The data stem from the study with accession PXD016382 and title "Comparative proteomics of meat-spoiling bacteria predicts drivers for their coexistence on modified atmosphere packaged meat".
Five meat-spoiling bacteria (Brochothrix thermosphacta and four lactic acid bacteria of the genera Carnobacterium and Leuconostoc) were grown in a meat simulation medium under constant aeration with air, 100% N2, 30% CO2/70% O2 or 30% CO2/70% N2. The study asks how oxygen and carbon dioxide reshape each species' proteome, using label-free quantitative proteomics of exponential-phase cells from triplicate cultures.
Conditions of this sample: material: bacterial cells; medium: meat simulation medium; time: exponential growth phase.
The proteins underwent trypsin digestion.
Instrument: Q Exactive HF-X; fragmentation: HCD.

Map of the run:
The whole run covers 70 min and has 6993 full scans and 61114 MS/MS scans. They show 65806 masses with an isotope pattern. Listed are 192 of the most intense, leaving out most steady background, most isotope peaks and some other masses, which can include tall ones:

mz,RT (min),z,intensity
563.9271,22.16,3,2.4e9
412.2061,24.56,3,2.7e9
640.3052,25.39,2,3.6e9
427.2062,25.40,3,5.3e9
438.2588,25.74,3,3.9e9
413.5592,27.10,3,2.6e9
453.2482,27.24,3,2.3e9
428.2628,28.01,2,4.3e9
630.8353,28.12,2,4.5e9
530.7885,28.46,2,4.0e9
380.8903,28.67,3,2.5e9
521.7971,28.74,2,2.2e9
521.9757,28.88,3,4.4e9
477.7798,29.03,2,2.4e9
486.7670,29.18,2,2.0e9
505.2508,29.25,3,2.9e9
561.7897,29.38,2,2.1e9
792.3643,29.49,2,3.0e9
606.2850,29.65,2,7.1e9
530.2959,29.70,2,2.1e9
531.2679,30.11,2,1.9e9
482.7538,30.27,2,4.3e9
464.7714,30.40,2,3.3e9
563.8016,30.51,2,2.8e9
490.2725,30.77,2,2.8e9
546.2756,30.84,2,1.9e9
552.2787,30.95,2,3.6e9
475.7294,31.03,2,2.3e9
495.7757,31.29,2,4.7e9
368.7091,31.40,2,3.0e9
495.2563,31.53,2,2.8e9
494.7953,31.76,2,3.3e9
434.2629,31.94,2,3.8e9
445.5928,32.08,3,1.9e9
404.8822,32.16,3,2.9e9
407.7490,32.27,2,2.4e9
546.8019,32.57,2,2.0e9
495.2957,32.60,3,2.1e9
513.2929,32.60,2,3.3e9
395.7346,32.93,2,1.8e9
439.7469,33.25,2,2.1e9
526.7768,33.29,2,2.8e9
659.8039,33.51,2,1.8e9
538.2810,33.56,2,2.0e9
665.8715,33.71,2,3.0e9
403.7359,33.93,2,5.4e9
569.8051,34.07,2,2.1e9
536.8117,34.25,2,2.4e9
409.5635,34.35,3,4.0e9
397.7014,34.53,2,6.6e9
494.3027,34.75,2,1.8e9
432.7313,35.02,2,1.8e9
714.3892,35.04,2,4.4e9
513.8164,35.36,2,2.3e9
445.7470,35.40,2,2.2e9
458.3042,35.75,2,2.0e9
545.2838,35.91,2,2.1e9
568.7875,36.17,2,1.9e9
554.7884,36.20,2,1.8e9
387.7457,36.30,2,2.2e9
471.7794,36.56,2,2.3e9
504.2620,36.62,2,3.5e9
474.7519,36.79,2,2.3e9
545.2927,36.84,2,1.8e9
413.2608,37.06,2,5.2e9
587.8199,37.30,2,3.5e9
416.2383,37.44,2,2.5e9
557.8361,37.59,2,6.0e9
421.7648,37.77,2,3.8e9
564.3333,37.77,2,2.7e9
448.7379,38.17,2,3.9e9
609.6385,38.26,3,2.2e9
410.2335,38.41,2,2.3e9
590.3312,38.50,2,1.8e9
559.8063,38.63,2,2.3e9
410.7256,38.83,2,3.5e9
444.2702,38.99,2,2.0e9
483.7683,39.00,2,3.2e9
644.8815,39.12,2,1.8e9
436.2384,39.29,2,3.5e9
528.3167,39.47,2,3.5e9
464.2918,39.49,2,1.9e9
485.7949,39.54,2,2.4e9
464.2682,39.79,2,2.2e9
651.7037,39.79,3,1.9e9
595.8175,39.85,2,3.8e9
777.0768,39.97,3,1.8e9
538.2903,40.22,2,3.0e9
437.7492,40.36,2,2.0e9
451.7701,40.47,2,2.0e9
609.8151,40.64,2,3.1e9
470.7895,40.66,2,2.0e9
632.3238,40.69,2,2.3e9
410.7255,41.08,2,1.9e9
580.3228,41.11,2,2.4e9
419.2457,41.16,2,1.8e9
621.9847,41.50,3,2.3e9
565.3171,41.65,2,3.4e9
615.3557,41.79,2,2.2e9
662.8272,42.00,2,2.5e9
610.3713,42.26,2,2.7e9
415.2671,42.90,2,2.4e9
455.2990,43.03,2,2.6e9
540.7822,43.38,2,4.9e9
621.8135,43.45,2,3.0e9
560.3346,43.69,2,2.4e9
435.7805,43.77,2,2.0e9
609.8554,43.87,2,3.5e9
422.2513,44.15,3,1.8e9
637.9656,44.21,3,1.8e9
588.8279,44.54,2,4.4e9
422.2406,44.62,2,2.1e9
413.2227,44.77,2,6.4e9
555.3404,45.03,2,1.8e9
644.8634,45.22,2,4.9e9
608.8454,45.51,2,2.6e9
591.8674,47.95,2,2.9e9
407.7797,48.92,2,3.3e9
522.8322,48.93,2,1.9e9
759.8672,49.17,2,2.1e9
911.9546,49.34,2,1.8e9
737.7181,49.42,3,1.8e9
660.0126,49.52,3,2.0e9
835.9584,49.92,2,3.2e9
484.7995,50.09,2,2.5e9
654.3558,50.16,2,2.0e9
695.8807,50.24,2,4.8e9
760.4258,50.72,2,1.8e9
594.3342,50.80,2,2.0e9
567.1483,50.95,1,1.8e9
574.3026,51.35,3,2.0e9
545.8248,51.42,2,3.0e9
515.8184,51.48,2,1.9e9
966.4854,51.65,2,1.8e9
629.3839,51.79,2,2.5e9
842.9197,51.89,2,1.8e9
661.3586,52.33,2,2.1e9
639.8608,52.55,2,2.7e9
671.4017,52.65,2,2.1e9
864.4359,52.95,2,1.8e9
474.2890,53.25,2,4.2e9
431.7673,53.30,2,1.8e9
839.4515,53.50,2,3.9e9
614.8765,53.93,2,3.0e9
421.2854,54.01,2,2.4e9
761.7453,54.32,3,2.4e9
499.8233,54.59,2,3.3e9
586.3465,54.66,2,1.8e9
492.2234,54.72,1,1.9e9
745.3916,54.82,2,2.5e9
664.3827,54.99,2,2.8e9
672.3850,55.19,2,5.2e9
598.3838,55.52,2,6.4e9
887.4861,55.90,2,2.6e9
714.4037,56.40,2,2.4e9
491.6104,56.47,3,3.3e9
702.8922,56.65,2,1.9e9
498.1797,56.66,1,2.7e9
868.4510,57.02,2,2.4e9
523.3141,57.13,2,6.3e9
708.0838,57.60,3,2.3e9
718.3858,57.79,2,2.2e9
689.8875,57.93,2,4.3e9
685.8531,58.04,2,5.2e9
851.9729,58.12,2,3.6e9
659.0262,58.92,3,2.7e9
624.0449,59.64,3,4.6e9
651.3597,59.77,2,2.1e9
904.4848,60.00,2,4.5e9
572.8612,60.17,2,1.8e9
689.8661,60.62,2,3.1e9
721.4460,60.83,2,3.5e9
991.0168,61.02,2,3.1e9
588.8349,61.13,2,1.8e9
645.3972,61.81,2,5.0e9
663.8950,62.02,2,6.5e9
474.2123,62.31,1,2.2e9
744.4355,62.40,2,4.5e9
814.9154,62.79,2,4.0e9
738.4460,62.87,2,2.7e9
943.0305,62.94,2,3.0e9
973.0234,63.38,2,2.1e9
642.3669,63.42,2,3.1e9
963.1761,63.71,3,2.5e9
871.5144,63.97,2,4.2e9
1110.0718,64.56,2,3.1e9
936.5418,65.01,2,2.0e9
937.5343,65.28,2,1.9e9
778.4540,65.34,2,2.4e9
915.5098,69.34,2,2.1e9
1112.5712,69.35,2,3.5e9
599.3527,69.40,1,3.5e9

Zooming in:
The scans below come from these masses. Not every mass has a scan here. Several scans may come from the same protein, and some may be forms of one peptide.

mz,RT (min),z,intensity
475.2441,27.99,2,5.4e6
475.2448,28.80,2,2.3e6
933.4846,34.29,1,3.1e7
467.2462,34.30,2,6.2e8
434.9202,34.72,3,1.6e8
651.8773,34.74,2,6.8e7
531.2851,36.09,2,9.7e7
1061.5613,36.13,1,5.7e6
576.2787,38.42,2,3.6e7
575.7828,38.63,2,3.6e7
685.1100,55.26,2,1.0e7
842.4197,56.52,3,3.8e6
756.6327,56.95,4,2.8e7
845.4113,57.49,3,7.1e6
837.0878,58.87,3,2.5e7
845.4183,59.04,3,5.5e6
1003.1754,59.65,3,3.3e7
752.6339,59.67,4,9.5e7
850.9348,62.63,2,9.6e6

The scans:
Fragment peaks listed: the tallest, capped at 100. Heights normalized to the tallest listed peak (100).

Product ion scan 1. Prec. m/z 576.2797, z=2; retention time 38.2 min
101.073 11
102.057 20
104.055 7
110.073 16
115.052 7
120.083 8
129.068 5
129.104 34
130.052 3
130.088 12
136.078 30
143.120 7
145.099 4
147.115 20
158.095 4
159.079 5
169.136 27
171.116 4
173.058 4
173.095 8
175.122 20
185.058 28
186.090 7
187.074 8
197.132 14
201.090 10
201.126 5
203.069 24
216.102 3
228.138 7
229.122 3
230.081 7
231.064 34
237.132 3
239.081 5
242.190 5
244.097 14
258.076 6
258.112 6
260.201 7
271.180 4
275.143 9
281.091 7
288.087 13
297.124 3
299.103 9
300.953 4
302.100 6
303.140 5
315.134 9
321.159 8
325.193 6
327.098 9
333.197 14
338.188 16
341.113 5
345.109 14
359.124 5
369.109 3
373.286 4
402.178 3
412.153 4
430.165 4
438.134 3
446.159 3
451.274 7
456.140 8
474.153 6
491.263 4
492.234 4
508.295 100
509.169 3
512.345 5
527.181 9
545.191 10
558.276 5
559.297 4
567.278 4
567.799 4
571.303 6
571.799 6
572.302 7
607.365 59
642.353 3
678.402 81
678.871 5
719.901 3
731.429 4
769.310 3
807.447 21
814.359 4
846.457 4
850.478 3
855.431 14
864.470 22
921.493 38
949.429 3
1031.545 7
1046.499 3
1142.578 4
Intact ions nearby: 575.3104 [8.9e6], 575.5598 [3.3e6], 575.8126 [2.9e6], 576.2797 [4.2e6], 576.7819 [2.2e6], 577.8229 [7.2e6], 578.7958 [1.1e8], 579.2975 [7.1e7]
Top candidate: DN(deam)GGEAVGLYR (confidence 95%)
Identified fragments: 175.122 y1+, 338.188 y2+, 451.274 y3+, 508.295 y4+, 607.365 y5+, 678.402 y6+, 807.447 y7+, 864.470 y8+, 921.493 y9+, 231.064 b2+, 288.087 b3+, 345.109 b4+, 474.153 b5+, 545.191 b6+, 158.095 y1-NH3+, 321.159 y2-NH3+, 491.263 y4-NH3+, 846.457 y8-H2O+, 327.098 b4-H2O+, 456.140 b5-H2O+, 527.181 b6-H2O+, 203.069 a2+, 446.159 a5+, 567.278 precursor-H2O++, 115.052 internal GG, 143.120 internal AV-CO, 159.079 internal GE-CO, 171.116 internal AV, 173.058 internal N(deam)G, 173.095 internal EA-CO, 187.074 internal GE, 201.090 internal EA, 228.138 internal AVG, 230.081 internal N(deam)GG, 244.097 internal GGE, 258.112 internal GEA, 315.134 internal GGEA, 359.124 internal N(deam)GGE, 102.057 E immonium, 136.078 Y immonium

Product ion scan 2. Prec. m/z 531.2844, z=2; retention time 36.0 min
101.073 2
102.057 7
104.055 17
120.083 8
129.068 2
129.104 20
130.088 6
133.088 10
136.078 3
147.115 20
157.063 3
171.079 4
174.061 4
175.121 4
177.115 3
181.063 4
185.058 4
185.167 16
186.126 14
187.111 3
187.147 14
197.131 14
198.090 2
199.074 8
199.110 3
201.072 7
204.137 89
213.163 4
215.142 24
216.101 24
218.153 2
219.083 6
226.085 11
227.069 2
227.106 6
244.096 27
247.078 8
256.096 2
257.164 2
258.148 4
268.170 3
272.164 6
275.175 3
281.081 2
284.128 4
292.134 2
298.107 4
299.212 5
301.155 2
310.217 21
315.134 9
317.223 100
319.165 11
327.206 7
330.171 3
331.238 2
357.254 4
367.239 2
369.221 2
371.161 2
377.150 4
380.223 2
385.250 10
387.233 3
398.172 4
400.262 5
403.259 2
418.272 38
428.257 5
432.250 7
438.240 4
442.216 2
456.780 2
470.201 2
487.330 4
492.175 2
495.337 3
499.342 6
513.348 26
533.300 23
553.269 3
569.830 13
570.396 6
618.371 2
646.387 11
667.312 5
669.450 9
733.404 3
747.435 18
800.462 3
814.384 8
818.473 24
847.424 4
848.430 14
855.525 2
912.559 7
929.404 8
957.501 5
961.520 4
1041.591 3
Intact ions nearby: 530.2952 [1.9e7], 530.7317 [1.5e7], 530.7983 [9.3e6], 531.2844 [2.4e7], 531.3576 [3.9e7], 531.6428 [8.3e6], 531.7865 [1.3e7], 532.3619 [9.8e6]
Top candidate: NEATITLDGK (confidence 99%)
Identified fragments: 147.115 y1+, 204.137 y2+, 319.165 y3+, 432.250 y4+, 533.300 y5+, 646.387 y6+, 747.435 y7+, 818.473 y8+, 244.096 b2+, 315.134 b3+, 129.104 y1-H2O+, 130.088 y1-NH3+, 186.126 y2-H2O+, 187.111 y2-NH3+, 301.155 y3-H2O+, 258.148 y5-H2O++, 800.462 y8-H2O+, 226.085 b2-H2O+, 227.069 b2-NH3+, 298.107 b3-NH3+, 398.172 b4-H2O+, 216.101 a2+, 330.171 internal TLD, 102.057 E immonium
Likely interfering peptide: MDFNDYQK [z=2] - 247.078 b2+, 275.175 y2+, 438.240 y3+, 553.269 y4+, 667.312 y5+, 814.384 y6+

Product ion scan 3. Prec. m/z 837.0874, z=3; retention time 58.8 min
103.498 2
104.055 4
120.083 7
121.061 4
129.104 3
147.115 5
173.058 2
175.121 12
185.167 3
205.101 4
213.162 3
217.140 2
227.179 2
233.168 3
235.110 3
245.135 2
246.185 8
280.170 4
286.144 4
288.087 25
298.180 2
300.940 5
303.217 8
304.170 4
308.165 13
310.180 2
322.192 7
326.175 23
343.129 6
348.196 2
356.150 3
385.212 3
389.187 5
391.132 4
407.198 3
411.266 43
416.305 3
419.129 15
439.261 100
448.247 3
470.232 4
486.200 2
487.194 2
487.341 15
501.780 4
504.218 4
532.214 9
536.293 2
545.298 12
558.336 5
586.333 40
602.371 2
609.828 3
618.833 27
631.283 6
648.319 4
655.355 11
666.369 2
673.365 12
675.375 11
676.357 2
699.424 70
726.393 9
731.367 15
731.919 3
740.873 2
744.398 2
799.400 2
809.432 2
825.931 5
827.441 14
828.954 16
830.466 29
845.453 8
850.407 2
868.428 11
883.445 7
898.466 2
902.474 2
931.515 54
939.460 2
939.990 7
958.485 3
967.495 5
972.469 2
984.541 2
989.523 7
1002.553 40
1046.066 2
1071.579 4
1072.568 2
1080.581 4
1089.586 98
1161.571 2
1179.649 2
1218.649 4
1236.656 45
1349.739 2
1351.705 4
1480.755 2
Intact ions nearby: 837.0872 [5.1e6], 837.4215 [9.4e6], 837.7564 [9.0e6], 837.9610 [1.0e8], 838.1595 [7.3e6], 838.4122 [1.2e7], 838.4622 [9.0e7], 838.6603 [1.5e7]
Top candidate: DGDMIVIDGLEGDVLVHPADSDVK (confidence 90%)
Identified fragments: 147.115 y1+, 246.185 y2+, 448.247 y4+, 731.367 y7+, 868.428 y8+, 967.495 y9+, 1080.581 y10+, 1179.649 y11+, 1351.705 y13+, 676.357 y13++, 1480.755 y14+, 740.873 y14++, 825.931 y16++, 883.445 y17++, 939.990 y18++, 989.523 y19++, 1046.066 y20++, 173.058 b2+, 288.087 b3+, 419.129 b4+, 532.214 b5+, 631.283 b6+, 129.104 y1-H2O+, 391.132 a4+, 504.218 a5+, 104.055 M immonium

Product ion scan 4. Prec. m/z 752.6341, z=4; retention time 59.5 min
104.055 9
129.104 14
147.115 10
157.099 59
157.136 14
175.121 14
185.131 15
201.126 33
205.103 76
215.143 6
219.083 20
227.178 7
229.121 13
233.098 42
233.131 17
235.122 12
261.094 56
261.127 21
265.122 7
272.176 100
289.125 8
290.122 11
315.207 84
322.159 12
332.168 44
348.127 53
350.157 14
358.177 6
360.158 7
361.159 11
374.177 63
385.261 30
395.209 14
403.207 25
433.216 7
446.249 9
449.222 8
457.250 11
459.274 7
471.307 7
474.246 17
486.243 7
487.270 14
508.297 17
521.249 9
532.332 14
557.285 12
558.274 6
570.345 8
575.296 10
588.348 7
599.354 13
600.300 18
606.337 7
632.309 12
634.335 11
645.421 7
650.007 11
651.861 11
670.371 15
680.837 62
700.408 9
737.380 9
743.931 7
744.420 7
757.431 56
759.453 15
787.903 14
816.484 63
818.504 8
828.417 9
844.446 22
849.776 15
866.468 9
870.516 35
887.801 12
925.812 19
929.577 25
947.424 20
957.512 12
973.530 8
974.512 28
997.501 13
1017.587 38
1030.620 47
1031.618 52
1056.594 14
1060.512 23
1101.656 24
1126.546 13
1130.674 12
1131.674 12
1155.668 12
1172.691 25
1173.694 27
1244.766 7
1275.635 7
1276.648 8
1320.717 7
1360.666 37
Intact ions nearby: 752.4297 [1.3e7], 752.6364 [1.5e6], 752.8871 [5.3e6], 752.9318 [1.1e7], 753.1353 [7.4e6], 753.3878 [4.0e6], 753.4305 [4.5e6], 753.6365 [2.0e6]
Top candidate: TMDIGGDKELPYLTLPHEMNPFLGYR (confidence 99%)
Identified fragments: 175.121 y1+, 395.209 y3+, 508.297 y4+, 866.468 y7+, 997.501 y8+, 1126.546 y9+, 632.309 y10++, 1360.666 y11+, 680.837 y11++, 737.380 y12++, 787.903 y13++, 844.446 y14++, 974.512 y16++, 650.007 y16+++, 849.776 y22+++, 925.812 y24+++, 233.098 b2+, 348.127 b3+, 947.424 b9+, 1060.512 b10+, 205.103 a2+, 358.177 internal GGDK, 588.348 internal PYLTL, 104.055 M immonium
Likely interfering peptide: AIM(ox)AATLGNLFIPR [z=2] - 185.131 b2+, 272.176 y2+, 332.168 b3+, 385.261 y3+, 403.207 b4+, 474.246 b5+, 532.332 y4+, 575.296 b6+, 645.421 y5+, 816.484 y7+, 1030.620 y9+, 1101.656 y10+, 1172.691 y11+

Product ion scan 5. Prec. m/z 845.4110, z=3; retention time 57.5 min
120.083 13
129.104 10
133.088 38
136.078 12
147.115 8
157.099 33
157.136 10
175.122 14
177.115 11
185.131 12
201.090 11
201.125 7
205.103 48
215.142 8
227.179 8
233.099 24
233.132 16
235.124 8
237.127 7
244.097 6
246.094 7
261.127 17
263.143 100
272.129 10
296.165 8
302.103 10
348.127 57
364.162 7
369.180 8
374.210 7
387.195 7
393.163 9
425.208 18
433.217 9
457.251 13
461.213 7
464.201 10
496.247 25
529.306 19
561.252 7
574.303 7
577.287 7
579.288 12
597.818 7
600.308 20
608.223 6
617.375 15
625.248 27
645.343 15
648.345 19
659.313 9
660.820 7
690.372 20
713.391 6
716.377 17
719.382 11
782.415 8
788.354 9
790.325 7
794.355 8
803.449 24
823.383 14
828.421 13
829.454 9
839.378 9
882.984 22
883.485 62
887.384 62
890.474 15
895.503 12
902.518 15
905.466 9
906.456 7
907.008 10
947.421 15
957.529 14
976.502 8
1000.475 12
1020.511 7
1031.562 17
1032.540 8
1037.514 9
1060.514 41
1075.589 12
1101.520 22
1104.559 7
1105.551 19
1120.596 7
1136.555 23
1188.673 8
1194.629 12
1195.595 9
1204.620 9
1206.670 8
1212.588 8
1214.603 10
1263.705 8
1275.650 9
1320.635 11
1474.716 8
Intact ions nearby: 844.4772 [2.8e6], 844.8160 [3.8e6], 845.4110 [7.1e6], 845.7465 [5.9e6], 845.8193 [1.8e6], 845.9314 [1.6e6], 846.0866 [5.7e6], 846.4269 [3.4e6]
Relative to scan 4, this peptide measures about 473.30 Da lighter. Recurring here: scan 4's b2+, b3+, b9+ and b10+. Moved by the same mass: scan 4's y11+ to 887.384 (y7+ here).
Top candidate: TMDIGGDKELPYLTLPHEM(ox)NPF (confidence 95%)
Identified fragments: 263.143 y2+, 790.325 y6+, 887.384 y7+, 1000.475 y8+, 1101.520 y9+, 1214.603 y10+, 1474.716 y12+, 1037.514 y18++, 233.099 b2+, 348.127 b3+, 461.213 b4+, 947.421 b9+, 1060.514 b10+, 579.288 b11++, 1320.635 b12+, 660.820 b12++, 1136.555 b20++, 823.383 y7-CH4SO+, 205.103 a2+, 433.217 a4+, 374.210 internal LPY, 625.248 internal PHEM(ox)N, 120.083 F immonium, 136.078 Y immonium

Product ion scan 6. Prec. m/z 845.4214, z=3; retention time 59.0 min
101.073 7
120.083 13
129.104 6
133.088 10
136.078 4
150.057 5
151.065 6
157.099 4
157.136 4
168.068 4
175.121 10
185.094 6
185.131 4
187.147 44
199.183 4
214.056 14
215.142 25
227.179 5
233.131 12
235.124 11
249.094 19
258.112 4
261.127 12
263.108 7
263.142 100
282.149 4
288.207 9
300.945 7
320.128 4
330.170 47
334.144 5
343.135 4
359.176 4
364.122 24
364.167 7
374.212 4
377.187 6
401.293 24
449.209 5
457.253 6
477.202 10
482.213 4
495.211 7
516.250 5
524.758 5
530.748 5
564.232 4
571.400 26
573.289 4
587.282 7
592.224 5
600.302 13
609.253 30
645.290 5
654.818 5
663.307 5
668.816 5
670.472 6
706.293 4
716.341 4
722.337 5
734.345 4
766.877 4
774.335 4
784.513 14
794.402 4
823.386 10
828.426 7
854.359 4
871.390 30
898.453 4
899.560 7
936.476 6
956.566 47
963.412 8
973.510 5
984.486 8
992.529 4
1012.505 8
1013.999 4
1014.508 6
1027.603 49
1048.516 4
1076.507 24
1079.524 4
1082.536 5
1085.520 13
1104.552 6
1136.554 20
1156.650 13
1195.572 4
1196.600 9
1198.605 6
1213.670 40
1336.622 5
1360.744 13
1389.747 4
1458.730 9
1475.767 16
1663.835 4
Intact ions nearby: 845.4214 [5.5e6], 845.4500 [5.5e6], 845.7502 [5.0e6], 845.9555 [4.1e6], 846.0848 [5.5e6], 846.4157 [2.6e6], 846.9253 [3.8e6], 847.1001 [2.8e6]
Top candidate: TM(ox)DIGGDKELPYLTLPHEMNPF (confidence 90%)
Identified fragments: 263.142 y2+, 377.187 y3+, 774.335 y6+, 871.390 y7+, 1085.520 y9+, 1198.605 y10+, 1458.730 y12+, 249.094 b2+, 364.122 b3+, 477.202 b4+, 963.412 b9+, 482.213 b9++, 1076.507 b10+, 587.282 b11++, 1336.622 b12+, 668.816 b12++, 1663.835 b15+, 1013.999 b18++, 1079.524 b19++, 1136.554 b20++, 359.176 y3-H2O+, 854.359 y7-NH3+, 185.094 b2-CH4SO+, 1012.505 b10-CH4SO+, 766.877 b14-H2O++, 449.209 a4+, 1048.516 a10+, 364.167 internal PHE, 374.212 internal LPY, 495.211 internal PHEM, 609.253 internal PHEMN, 120.083 F immonium, 136.078 Y immonium, 1014.508 b18++ isotope

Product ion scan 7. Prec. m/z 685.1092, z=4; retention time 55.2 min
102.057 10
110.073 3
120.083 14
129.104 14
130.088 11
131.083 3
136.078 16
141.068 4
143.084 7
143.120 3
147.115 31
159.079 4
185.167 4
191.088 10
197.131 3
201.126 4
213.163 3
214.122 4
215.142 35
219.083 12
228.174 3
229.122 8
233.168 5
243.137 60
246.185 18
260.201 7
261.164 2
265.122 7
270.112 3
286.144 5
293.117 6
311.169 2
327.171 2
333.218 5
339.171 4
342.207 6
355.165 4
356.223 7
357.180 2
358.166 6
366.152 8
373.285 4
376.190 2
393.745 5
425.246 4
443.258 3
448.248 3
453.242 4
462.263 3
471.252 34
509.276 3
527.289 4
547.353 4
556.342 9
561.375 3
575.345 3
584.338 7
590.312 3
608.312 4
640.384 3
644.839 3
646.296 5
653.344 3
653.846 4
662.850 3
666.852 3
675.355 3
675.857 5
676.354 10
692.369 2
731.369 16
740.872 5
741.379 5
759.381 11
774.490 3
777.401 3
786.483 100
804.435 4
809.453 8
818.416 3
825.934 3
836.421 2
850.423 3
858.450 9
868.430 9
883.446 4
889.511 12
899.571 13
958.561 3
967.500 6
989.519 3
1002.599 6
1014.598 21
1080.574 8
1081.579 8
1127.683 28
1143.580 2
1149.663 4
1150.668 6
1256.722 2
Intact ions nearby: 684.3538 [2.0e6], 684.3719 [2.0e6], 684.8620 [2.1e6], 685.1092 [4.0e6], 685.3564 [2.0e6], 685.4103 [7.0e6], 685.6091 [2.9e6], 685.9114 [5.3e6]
Top candidate: VKDGDMIVIDGLEGDVLVHPADSDVK with an M+1 precursor (confidence 99%)
Identified fragments: 147.115 y1+, 246.185 y2+, 448.248 y4+, 731.369 y7+, 868.430 y8+, 967.500 y9+, 1080.574 y10+, 676.354 y13++, 740.872 y14++, 825.934 y16++, 883.446 y17++, 989.519 y19++, 228.174 b2+, 646.296 b6+, 759.381 b7+, 858.450 b8+, 1143.580 b11+, 129.104 y1-H2O+, 130.088 y1-NH3+, 357.180 y7-H2O++, 850.423 y8-H2O+, 741.379 b7-H2O+, 286.144 internal IDG, 102.057 E immonium, 110.073 H immonium, 1081.579 y10+ isotope

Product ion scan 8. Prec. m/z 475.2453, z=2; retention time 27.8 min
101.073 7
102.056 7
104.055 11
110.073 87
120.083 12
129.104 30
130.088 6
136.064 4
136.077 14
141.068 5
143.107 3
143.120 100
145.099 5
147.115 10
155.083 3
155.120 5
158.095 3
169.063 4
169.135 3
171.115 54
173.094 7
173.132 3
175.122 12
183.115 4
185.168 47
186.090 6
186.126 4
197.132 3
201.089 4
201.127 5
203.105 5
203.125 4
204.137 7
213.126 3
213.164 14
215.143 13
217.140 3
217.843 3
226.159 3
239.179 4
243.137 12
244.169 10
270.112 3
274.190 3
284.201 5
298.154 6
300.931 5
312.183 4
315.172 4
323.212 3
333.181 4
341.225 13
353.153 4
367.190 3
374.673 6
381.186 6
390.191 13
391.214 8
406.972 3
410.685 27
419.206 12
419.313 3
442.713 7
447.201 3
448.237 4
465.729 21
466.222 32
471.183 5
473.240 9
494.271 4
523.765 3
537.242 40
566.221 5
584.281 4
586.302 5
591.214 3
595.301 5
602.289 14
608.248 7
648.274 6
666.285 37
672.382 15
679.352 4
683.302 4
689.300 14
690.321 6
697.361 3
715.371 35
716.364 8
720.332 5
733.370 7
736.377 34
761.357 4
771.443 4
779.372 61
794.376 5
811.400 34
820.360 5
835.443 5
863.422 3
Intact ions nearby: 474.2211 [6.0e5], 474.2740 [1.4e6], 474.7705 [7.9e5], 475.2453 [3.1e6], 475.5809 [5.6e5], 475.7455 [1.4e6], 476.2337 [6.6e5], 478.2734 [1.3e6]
Top candidate: AVLEGM(ox)EGK (confidence 98%)
Identified fragments: 147.115 y1+, 204.137 y2+, 333.181 y3+, 537.242 y5+, 666.285 y6+, 779.372 y7+, 390.191 y7++, 171.115 b2+, 284.201 b3+, 129.104 y1-H2O+, 130.088 y1-NH3+, 186.126 y2-H2O+, 315.172 y3-H2O+, 473.240 y5-CH4SO+, 602.289 y6-CH4SO+, 648.274 y6-H2O+, 715.371 y7-CH4SO+, 761.357 y7-H2O+, 381.186 y7-H2O++, 143.120 a2+, 447.201 internal LEGM(ox), 102.056 E immonium, 104.055 M immonium

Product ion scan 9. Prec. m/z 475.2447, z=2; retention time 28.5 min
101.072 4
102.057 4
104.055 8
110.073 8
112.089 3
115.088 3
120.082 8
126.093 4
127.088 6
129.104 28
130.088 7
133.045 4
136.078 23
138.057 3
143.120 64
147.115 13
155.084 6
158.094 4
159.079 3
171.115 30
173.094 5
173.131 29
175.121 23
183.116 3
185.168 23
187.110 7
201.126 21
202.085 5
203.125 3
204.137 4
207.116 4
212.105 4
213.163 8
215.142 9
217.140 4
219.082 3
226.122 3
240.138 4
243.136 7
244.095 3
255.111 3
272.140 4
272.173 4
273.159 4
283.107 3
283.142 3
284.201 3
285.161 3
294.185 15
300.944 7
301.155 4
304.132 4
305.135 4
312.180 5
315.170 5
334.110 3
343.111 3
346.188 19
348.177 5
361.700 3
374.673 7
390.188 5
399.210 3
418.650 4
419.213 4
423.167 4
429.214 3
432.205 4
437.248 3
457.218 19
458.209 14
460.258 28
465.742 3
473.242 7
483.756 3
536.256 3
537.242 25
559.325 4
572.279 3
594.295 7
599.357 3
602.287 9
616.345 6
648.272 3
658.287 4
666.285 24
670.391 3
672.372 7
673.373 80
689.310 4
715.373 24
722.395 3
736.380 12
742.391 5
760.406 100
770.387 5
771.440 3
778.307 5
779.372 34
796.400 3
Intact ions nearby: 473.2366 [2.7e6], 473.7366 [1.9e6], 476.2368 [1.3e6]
Same precursor as scan 8. Recurring here: scan 8's b2+, b3+, y1+, y2+, y5+, y6+, y7+ and y7++.
Top candidate: AVLEGM(ox)EGK (confidence 98%)
Identified fragments: 147.115 y1+, 204.137 y2+, 537.242 y5+, 666.285 y6+, 779.372 y7+, 390.188 y7++, 171.115 b2+, 284.201 b3+, 129.104 y1-H2O+, 130.088 y1-NH3+, 187.110 y2-NH3+, 315.170 y3-H2O+, 473.242 y5-CH4SO+, 602.287 y6-CH4SO+, 648.272 y6-H2O+, 715.373 y7-CH4SO+, 143.120 a2+, 334.110 internal EGM(ox), 102.057 E immonium, 104.055 M immonium

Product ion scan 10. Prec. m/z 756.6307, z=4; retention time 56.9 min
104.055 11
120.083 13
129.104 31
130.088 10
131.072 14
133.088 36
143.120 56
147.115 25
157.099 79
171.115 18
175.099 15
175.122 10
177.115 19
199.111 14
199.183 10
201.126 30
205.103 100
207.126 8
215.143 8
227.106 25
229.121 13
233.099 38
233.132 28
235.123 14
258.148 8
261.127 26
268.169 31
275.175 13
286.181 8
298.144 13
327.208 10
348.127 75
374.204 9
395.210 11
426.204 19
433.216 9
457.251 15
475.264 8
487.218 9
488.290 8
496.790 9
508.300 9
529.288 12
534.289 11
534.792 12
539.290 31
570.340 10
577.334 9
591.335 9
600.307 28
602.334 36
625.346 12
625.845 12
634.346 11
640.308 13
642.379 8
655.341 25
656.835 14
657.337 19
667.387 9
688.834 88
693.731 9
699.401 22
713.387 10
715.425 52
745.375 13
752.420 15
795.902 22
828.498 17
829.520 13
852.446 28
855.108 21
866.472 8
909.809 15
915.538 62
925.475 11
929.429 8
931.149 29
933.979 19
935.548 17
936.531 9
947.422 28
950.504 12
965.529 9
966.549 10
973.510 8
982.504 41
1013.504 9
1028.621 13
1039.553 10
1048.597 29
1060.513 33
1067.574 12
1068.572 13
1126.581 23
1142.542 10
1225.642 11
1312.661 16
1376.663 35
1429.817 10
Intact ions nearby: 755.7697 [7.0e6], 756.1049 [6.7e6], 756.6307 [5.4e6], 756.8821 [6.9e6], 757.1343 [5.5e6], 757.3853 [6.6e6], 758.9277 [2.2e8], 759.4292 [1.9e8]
Against scan 4, the neutral mass is about 15.99 Da heavier. Shared peaks include scan 4's b2+, b3+, b9+, b10+, y1+, y3+, y4+ and y7+. Moved by the same mass, divided by the ion's charge: scan 4's y8+ to 1013.504, y9+ to 1142.542, y10++ to 640.308, y11+ to 1376.663, y11++ to 688.834.
Top candidate: TMDIGGDKELPYLTLPHEM(ox)NPFLGYR (confidence 99%)
Identified fragments: 175.122 y1+, 395.210 y3+, 508.300 y4+, 752.420 y6+, 866.472 y7+, 1013.504 y8+, 1142.542 y9+, 640.308 y10++, 1376.663 y11+, 688.834 y11++, 745.375 y12++, 795.902 y13++, 852.446 y14++, 933.979 y15++, 982.504 y16++, 655.341 y16+++, 855.108 y22+++, 931.149 y24+++, 233.099 b2+, 348.127 b3+, 947.422 b9+, 1060.513 b10+, 1312.661 y11-CH4SO+, 656.835 y11-CH4SO++, 950.504 y16-CH4SO++, 205.103 a2+, 475.264 internal PYLT, 104.055 M immonium, 120.083 F immonium, 657.337 y11-CH4SO++ isotope

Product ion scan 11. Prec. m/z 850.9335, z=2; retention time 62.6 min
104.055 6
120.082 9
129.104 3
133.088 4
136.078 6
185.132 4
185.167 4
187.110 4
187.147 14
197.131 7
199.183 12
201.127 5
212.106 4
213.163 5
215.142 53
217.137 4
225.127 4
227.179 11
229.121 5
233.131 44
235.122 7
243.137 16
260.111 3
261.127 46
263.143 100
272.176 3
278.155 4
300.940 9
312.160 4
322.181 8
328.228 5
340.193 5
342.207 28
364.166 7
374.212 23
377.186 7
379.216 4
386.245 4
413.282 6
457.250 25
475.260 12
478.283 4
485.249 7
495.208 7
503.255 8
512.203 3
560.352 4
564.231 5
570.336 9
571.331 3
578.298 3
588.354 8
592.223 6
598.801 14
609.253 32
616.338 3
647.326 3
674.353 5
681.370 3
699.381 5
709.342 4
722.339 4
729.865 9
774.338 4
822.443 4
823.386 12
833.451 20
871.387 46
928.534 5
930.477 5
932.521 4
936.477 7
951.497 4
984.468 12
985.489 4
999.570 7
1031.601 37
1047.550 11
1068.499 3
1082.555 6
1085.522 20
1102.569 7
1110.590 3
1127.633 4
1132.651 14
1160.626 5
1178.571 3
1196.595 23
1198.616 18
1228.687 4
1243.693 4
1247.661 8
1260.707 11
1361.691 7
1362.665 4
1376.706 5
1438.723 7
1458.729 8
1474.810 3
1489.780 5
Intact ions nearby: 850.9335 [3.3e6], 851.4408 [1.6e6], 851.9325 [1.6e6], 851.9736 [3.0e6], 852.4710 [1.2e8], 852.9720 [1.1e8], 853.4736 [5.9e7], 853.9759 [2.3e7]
Compared with scan 6, the neutral mass is about 833.39 Da lighter. Recurring here: that scan's y2+, y3+, y6+, y7+, y9+, y10+ and y12+.
Top candidate: ELPYLTLPHEMNPF (confidence 99%)
Identified fragments: 263.143 y2+, 377.186 y3+, 774.338 y6+, 871.387 y7+, 984.468 y8+, 1085.522 y9+, 1198.616 y10+, 1361.691 y11+, 1458.729 y12+, 729.865 y12++, 243.137 b2+, 340.193 b3+, 503.255 b4+, 616.338 b5+, 1438.723 b12+, 1068.499 y9-NH3+, 225.127 b2-H2O+, 322.181 b3-H2O+, 485.249 b4-H2O+, 699.381 b6-H2O+, 215.142 a2+, 475.260 a4+, 328.228 internal LTL, 364.166 internal PHE, 374.212 internal LPY, 495.208 internal PHEM, 512.203 internal HEMN, 609.253 internal PHEMN, 104.055 M immonium, 120.082 F immonium, 136.078 Y immonium

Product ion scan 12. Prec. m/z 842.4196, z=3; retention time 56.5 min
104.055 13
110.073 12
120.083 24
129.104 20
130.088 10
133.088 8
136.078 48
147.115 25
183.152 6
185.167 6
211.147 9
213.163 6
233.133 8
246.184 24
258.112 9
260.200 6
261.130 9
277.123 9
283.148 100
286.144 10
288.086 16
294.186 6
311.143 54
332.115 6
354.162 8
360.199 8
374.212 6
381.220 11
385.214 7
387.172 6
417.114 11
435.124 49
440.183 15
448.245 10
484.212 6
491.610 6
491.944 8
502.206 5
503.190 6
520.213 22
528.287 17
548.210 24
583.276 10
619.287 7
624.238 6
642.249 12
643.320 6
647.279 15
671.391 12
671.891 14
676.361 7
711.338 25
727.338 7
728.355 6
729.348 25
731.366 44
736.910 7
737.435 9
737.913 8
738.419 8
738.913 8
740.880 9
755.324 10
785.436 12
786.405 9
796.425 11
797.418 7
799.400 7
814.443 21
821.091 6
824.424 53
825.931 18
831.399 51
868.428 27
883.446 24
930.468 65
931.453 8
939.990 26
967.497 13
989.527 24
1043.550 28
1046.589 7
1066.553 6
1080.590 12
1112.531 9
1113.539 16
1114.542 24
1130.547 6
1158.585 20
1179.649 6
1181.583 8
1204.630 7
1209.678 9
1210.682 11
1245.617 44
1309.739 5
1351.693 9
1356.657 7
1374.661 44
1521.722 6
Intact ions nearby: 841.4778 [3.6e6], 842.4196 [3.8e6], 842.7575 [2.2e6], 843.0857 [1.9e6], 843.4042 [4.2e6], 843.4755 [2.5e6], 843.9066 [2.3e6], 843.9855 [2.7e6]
Against scan 3, the neutral mass is about 16.00 Da heavier. Shared peaks include that scan's y11+, y13+, y13++, y14++, y16++, y17++, y18++ and y19++. Shifted by that mass: scan 3's b4+ to 435.124, b5+ to 548.210, b6+ to 647.279.
Top candidate: DGDM(ox)IVIDGLEGDVLVHPADSDVK (confidence 99%)
Identified fragments: 147.115 y1+, 246.184 y2+, 448.245 y4+, 731.366 y7+, 868.428 y8+, 967.497 y9+, 1080.590 y10+, 1179.649 y11+, 1351.693 y13+, 676.361 y13++, 740.880 y14++, 797.418 y15++, 825.931 y16++, 883.446 y17++, 939.990 y18++, 989.527 y19++, 288.086 b3+, 435.124 b4+, 548.210 b5+, 647.279 b6+, 129.104 y1-H2O+, 130.088 y1-NH3+, 417.114 b4-H2O+, 484.212 b5-CH4SO+, 583.276 b6-CH4SO+, 520.213 a5+, 619.287 a6+, 821.091 precursor-CH4SO+++, 286.144 internal IDG, 360.199 internal M(ox)IV, 385.214 internal VIDG, 104.055 M immonium, 110.073 H immonium
Likely interfering peptide: YFESDIVTSDFSFK [z=2] - 294.186 y2+, 311.143 b2+, 381.220 y3+, 528.287 y4+, 642.249 b5+, 643.320 y5+, 831.399 y7+, 930.468 y8+, 1043.550 y9+, 1158.585 y10+, 1245.617 y11+, 1374.661 y12+, 1521.722 y13+

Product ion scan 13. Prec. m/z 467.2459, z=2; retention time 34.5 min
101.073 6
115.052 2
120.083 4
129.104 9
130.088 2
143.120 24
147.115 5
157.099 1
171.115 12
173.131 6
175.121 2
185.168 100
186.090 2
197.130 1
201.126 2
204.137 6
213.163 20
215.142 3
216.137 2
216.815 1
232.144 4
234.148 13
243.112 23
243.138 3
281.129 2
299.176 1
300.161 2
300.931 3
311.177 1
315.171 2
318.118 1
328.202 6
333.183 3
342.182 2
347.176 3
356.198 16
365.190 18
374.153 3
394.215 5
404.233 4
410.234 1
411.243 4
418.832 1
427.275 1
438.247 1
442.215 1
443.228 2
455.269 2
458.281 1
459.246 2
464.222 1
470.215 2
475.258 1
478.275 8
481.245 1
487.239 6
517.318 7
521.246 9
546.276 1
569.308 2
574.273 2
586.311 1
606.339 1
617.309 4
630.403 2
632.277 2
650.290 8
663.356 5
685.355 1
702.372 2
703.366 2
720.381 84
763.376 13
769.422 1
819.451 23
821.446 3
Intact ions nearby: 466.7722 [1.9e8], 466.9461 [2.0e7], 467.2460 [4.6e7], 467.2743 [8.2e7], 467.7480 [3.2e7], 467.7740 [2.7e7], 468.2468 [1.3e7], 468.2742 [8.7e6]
Compared with scan 9, the neutral mass is about 16.00 Da lighter. Recurring here: that scan's b2+, y1+ and y2+. Shifted by that mass: scan 9's y5+ to 521.246, y6+ to 650.290, y7+ to 763.376.
Top candidate: AVLEGMEGK (confidence 99%)
Identified fragments: 147.115 y1+, 204.137 y2+, 333.183 y3+, 464.222 y4+, 521.246 y5+, 650.290 y6+, 763.376 y7+, 171.115 b2+, 129.104 y1-H2O+, 130.088 y1-NH3+, 315.171 y3-H2O+, 632.277 y6-H2O+, 143.120 a2+

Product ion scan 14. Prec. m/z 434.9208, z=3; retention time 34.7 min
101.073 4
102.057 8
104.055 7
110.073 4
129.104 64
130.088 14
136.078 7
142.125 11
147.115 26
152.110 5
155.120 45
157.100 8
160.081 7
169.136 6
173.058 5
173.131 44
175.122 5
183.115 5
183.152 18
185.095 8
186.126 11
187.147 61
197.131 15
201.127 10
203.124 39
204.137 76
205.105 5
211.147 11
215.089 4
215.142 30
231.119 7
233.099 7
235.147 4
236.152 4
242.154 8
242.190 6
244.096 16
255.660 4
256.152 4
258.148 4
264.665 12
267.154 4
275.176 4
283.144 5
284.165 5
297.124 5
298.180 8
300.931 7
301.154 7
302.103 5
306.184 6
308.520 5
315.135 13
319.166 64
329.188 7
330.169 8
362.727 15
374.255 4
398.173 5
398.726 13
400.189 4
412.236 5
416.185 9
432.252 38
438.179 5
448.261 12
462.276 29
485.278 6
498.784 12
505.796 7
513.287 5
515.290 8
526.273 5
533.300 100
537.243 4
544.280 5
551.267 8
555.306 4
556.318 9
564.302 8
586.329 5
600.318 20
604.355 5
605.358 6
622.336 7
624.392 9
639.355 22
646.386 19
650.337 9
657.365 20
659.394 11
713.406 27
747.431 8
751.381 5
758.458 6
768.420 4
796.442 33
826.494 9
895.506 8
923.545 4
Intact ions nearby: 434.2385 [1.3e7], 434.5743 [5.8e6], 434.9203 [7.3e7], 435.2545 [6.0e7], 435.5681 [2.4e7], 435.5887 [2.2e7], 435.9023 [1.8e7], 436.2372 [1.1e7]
Compared with scan 2, this peptide measures about 241.19 Da heavier. The peaks in common include scan 2's y1+, y2+, y3+, y4+, y5+, y6+ and y7+. Shifted by that mass: that scan's b2+ to 485.278 (b4+ here), b3+ to 556.318 (b5+ here).
Top candidate: LKNEATITLDGK (confidence 99%)
Identified fragments: 147.115 y1+, 204.137 y2+, 319.166 y3+, 432.252 y4+, 533.300 y5+, 267.154 y5++, 646.386 y6+, 747.431 y7+, 242.190 b2+, 485.278 b4+, 556.318 b5+, 657.365 b6+, 329.188 b6++, 129.104 y1-H2O+, 130.088 y1-NH3+, 186.126 y2-H2O+, 301.154 y3-H2O+, 515.290 y5-H2O+, 258.148 y5-H2O++, 586.329 y11-H2O++, 639.355 b6-H2O+, 297.124 internal NEA-H2O, 315.135 internal NEA, 330.169 internal TLD, 416.185 internal NEAT, 102.057 E immonium

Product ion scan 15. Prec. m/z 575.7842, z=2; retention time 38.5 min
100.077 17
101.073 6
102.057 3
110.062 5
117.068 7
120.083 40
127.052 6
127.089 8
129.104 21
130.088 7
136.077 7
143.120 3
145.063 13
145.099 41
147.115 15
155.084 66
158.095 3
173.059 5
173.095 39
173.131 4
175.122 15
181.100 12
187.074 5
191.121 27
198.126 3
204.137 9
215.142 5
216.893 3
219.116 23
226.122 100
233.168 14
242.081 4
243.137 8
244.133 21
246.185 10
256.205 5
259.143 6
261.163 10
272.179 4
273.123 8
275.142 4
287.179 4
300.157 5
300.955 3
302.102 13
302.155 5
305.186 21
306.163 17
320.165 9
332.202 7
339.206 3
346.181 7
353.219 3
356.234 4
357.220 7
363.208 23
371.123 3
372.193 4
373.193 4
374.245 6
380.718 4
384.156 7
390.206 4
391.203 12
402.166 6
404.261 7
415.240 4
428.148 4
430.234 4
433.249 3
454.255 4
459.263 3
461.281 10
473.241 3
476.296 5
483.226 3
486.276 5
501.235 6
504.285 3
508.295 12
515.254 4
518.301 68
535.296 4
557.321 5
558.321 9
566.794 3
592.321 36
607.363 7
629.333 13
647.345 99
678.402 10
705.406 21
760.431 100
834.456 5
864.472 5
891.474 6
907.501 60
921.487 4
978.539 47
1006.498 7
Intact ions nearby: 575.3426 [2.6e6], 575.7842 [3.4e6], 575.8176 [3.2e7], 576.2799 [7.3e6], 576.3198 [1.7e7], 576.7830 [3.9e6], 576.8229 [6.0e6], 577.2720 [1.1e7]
Compared with scan 1, the neutral mass is about 0.99 Da lighter. Recurring here: scan 1's y1+, y4+, y5+, y6+, y8+ and y9+.
Top candidate: DNGGEAVGLYR (confidence 90%)
Identified fragments: 175.122 y1+, 508.295 y4+, 607.363 y5+, 678.402 y6+, 864.472 y8+, 921.487 y9+, 158.095 y1-NH3+, 102.057 E immonium, 136.077 Y immonium
Likely interfering peptide: ATAFLEGSQVK [z=2] - 147.115 y1+, 173.095 b2+, 244.133 b3+, 246.185 y2+, 374.245 y3+, 391.203 b4+, 461.281 y4+, 504.285 b5+, 518.301 y5+, 647.345 y6+, 760.431 y7+, 907.501 y8+, 978.539 y9+

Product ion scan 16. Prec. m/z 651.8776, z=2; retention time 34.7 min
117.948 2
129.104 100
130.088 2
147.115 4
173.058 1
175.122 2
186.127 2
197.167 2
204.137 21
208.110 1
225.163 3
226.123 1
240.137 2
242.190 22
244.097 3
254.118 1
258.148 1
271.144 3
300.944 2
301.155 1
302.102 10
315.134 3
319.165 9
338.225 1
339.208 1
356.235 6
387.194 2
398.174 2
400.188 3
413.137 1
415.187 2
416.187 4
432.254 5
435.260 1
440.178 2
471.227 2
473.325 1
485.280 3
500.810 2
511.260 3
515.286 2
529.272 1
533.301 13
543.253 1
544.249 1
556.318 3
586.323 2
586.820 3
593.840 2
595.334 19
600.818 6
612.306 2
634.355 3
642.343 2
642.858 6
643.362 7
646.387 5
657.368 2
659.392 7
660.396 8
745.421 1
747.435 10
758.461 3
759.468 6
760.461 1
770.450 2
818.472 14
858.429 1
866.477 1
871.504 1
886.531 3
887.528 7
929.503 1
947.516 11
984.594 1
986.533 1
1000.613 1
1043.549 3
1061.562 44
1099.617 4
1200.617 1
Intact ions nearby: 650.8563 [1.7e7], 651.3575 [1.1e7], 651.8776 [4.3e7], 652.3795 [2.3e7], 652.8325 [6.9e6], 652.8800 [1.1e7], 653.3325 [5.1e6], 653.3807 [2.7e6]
Same neutral mass as scan 14, at another charge and at about the same time. The peaks in common include scan 14's b6+, y1+, y2+, y3+, y4+, y5+, y6+ and y7+.
Top candidate: LKNEATITLDGK (confidence 99%)
Identified fragments: 147.115 y1+, 204.137 y2+, 319.165 y3+, 432.254 y4+, 533.301 y5+, 646.387 y6+, 747.435 y7+, 818.472 y8+, 947.516 y9+, 1061.562 y10+, 595.334 y11++, 242.190 b2+, 356.235 b3+, 485.280 b4+, 556.318 b5+, 657.368 b6+, 770.450 b7+, 871.504 b8+, 984.594 b9+, 1099.617 b10+, 129.104 y1-H2O+, 130.088 y1-NH3+, 186.127 y2-H2O+, 301.155 y3-H2O+, 515.286 y5-H2O+, 929.503 y9-H2O+, 1043.549 y10-H2O+, 586.323 y11-H2O++, 586.820 y11-NH3++, 225.163 b2-NH3+, 338.225 b3-H2O+, 339.208 b3-NH3+, 643.362 precursor-NH3++, 173.058 internal DG, 244.097 internal NE, 315.134 internal NEA, 387.194 internal TLDG, 416.187 internal NEAT

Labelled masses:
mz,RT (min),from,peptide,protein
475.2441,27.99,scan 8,AVLEGM(ox)EGK,ptsP
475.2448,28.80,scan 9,AVLEGM(ox)EGK,ptsP
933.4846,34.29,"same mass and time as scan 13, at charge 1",AVLEGMEGK,ptsP
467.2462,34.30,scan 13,AVLEGMEGK,ptsP
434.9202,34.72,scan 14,LKNEATITLDGK,ptsP
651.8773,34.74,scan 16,LKNEATITLDGK,ptsP
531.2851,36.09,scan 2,NEATITLDGK,ptsP
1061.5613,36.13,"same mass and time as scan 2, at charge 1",NEATITLDGK,ptsP
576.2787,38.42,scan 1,DN(deam)GGEAVGLYR,ptsP
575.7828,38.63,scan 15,DNGGEAVGLYR,ptsP
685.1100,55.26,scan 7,VKDGDMIVIDGLEGDVLVHPADSDVK with an M+1 precursor,ptsP
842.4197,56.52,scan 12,DGDM(ox)IVIDGLEGDVLVHPADSDVK,ptsP
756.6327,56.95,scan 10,TMDIGGDKELPYLTLPHEM(ox)NPFLGYR,ptsP
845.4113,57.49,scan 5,TMDIGGDKELPYLTLPHEM(ox)NPF,ptsP
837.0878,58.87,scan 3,DGDMIVIDGLEGDVLVHPADSDVK,ptsP
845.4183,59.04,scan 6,TM(ox)DIGGDKELPYLTLPHEMNPF,ptsP
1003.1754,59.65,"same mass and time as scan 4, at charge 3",TMDIGGDKELPYLTLPHEMNPFLGYR,ptsP
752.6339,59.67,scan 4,TMDIGGDKELPYLTLPHEMNPFLGYR,ptsP
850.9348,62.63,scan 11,ELPYLTLPHEMNPF,ptsP

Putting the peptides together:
- Scans 1, 2, 3, 4, 5, 6, 7, 8, 9, 10, 11, 12, 13, 14, 15 and 16: 9 peptides of Phosphoenolpyruvate-protein phosphotransferase (ptsP, A0A5F0N0H4). These scans cover residues 214-239, 258-269, 288-298, 321-329 and 335-360 of its 573 residues.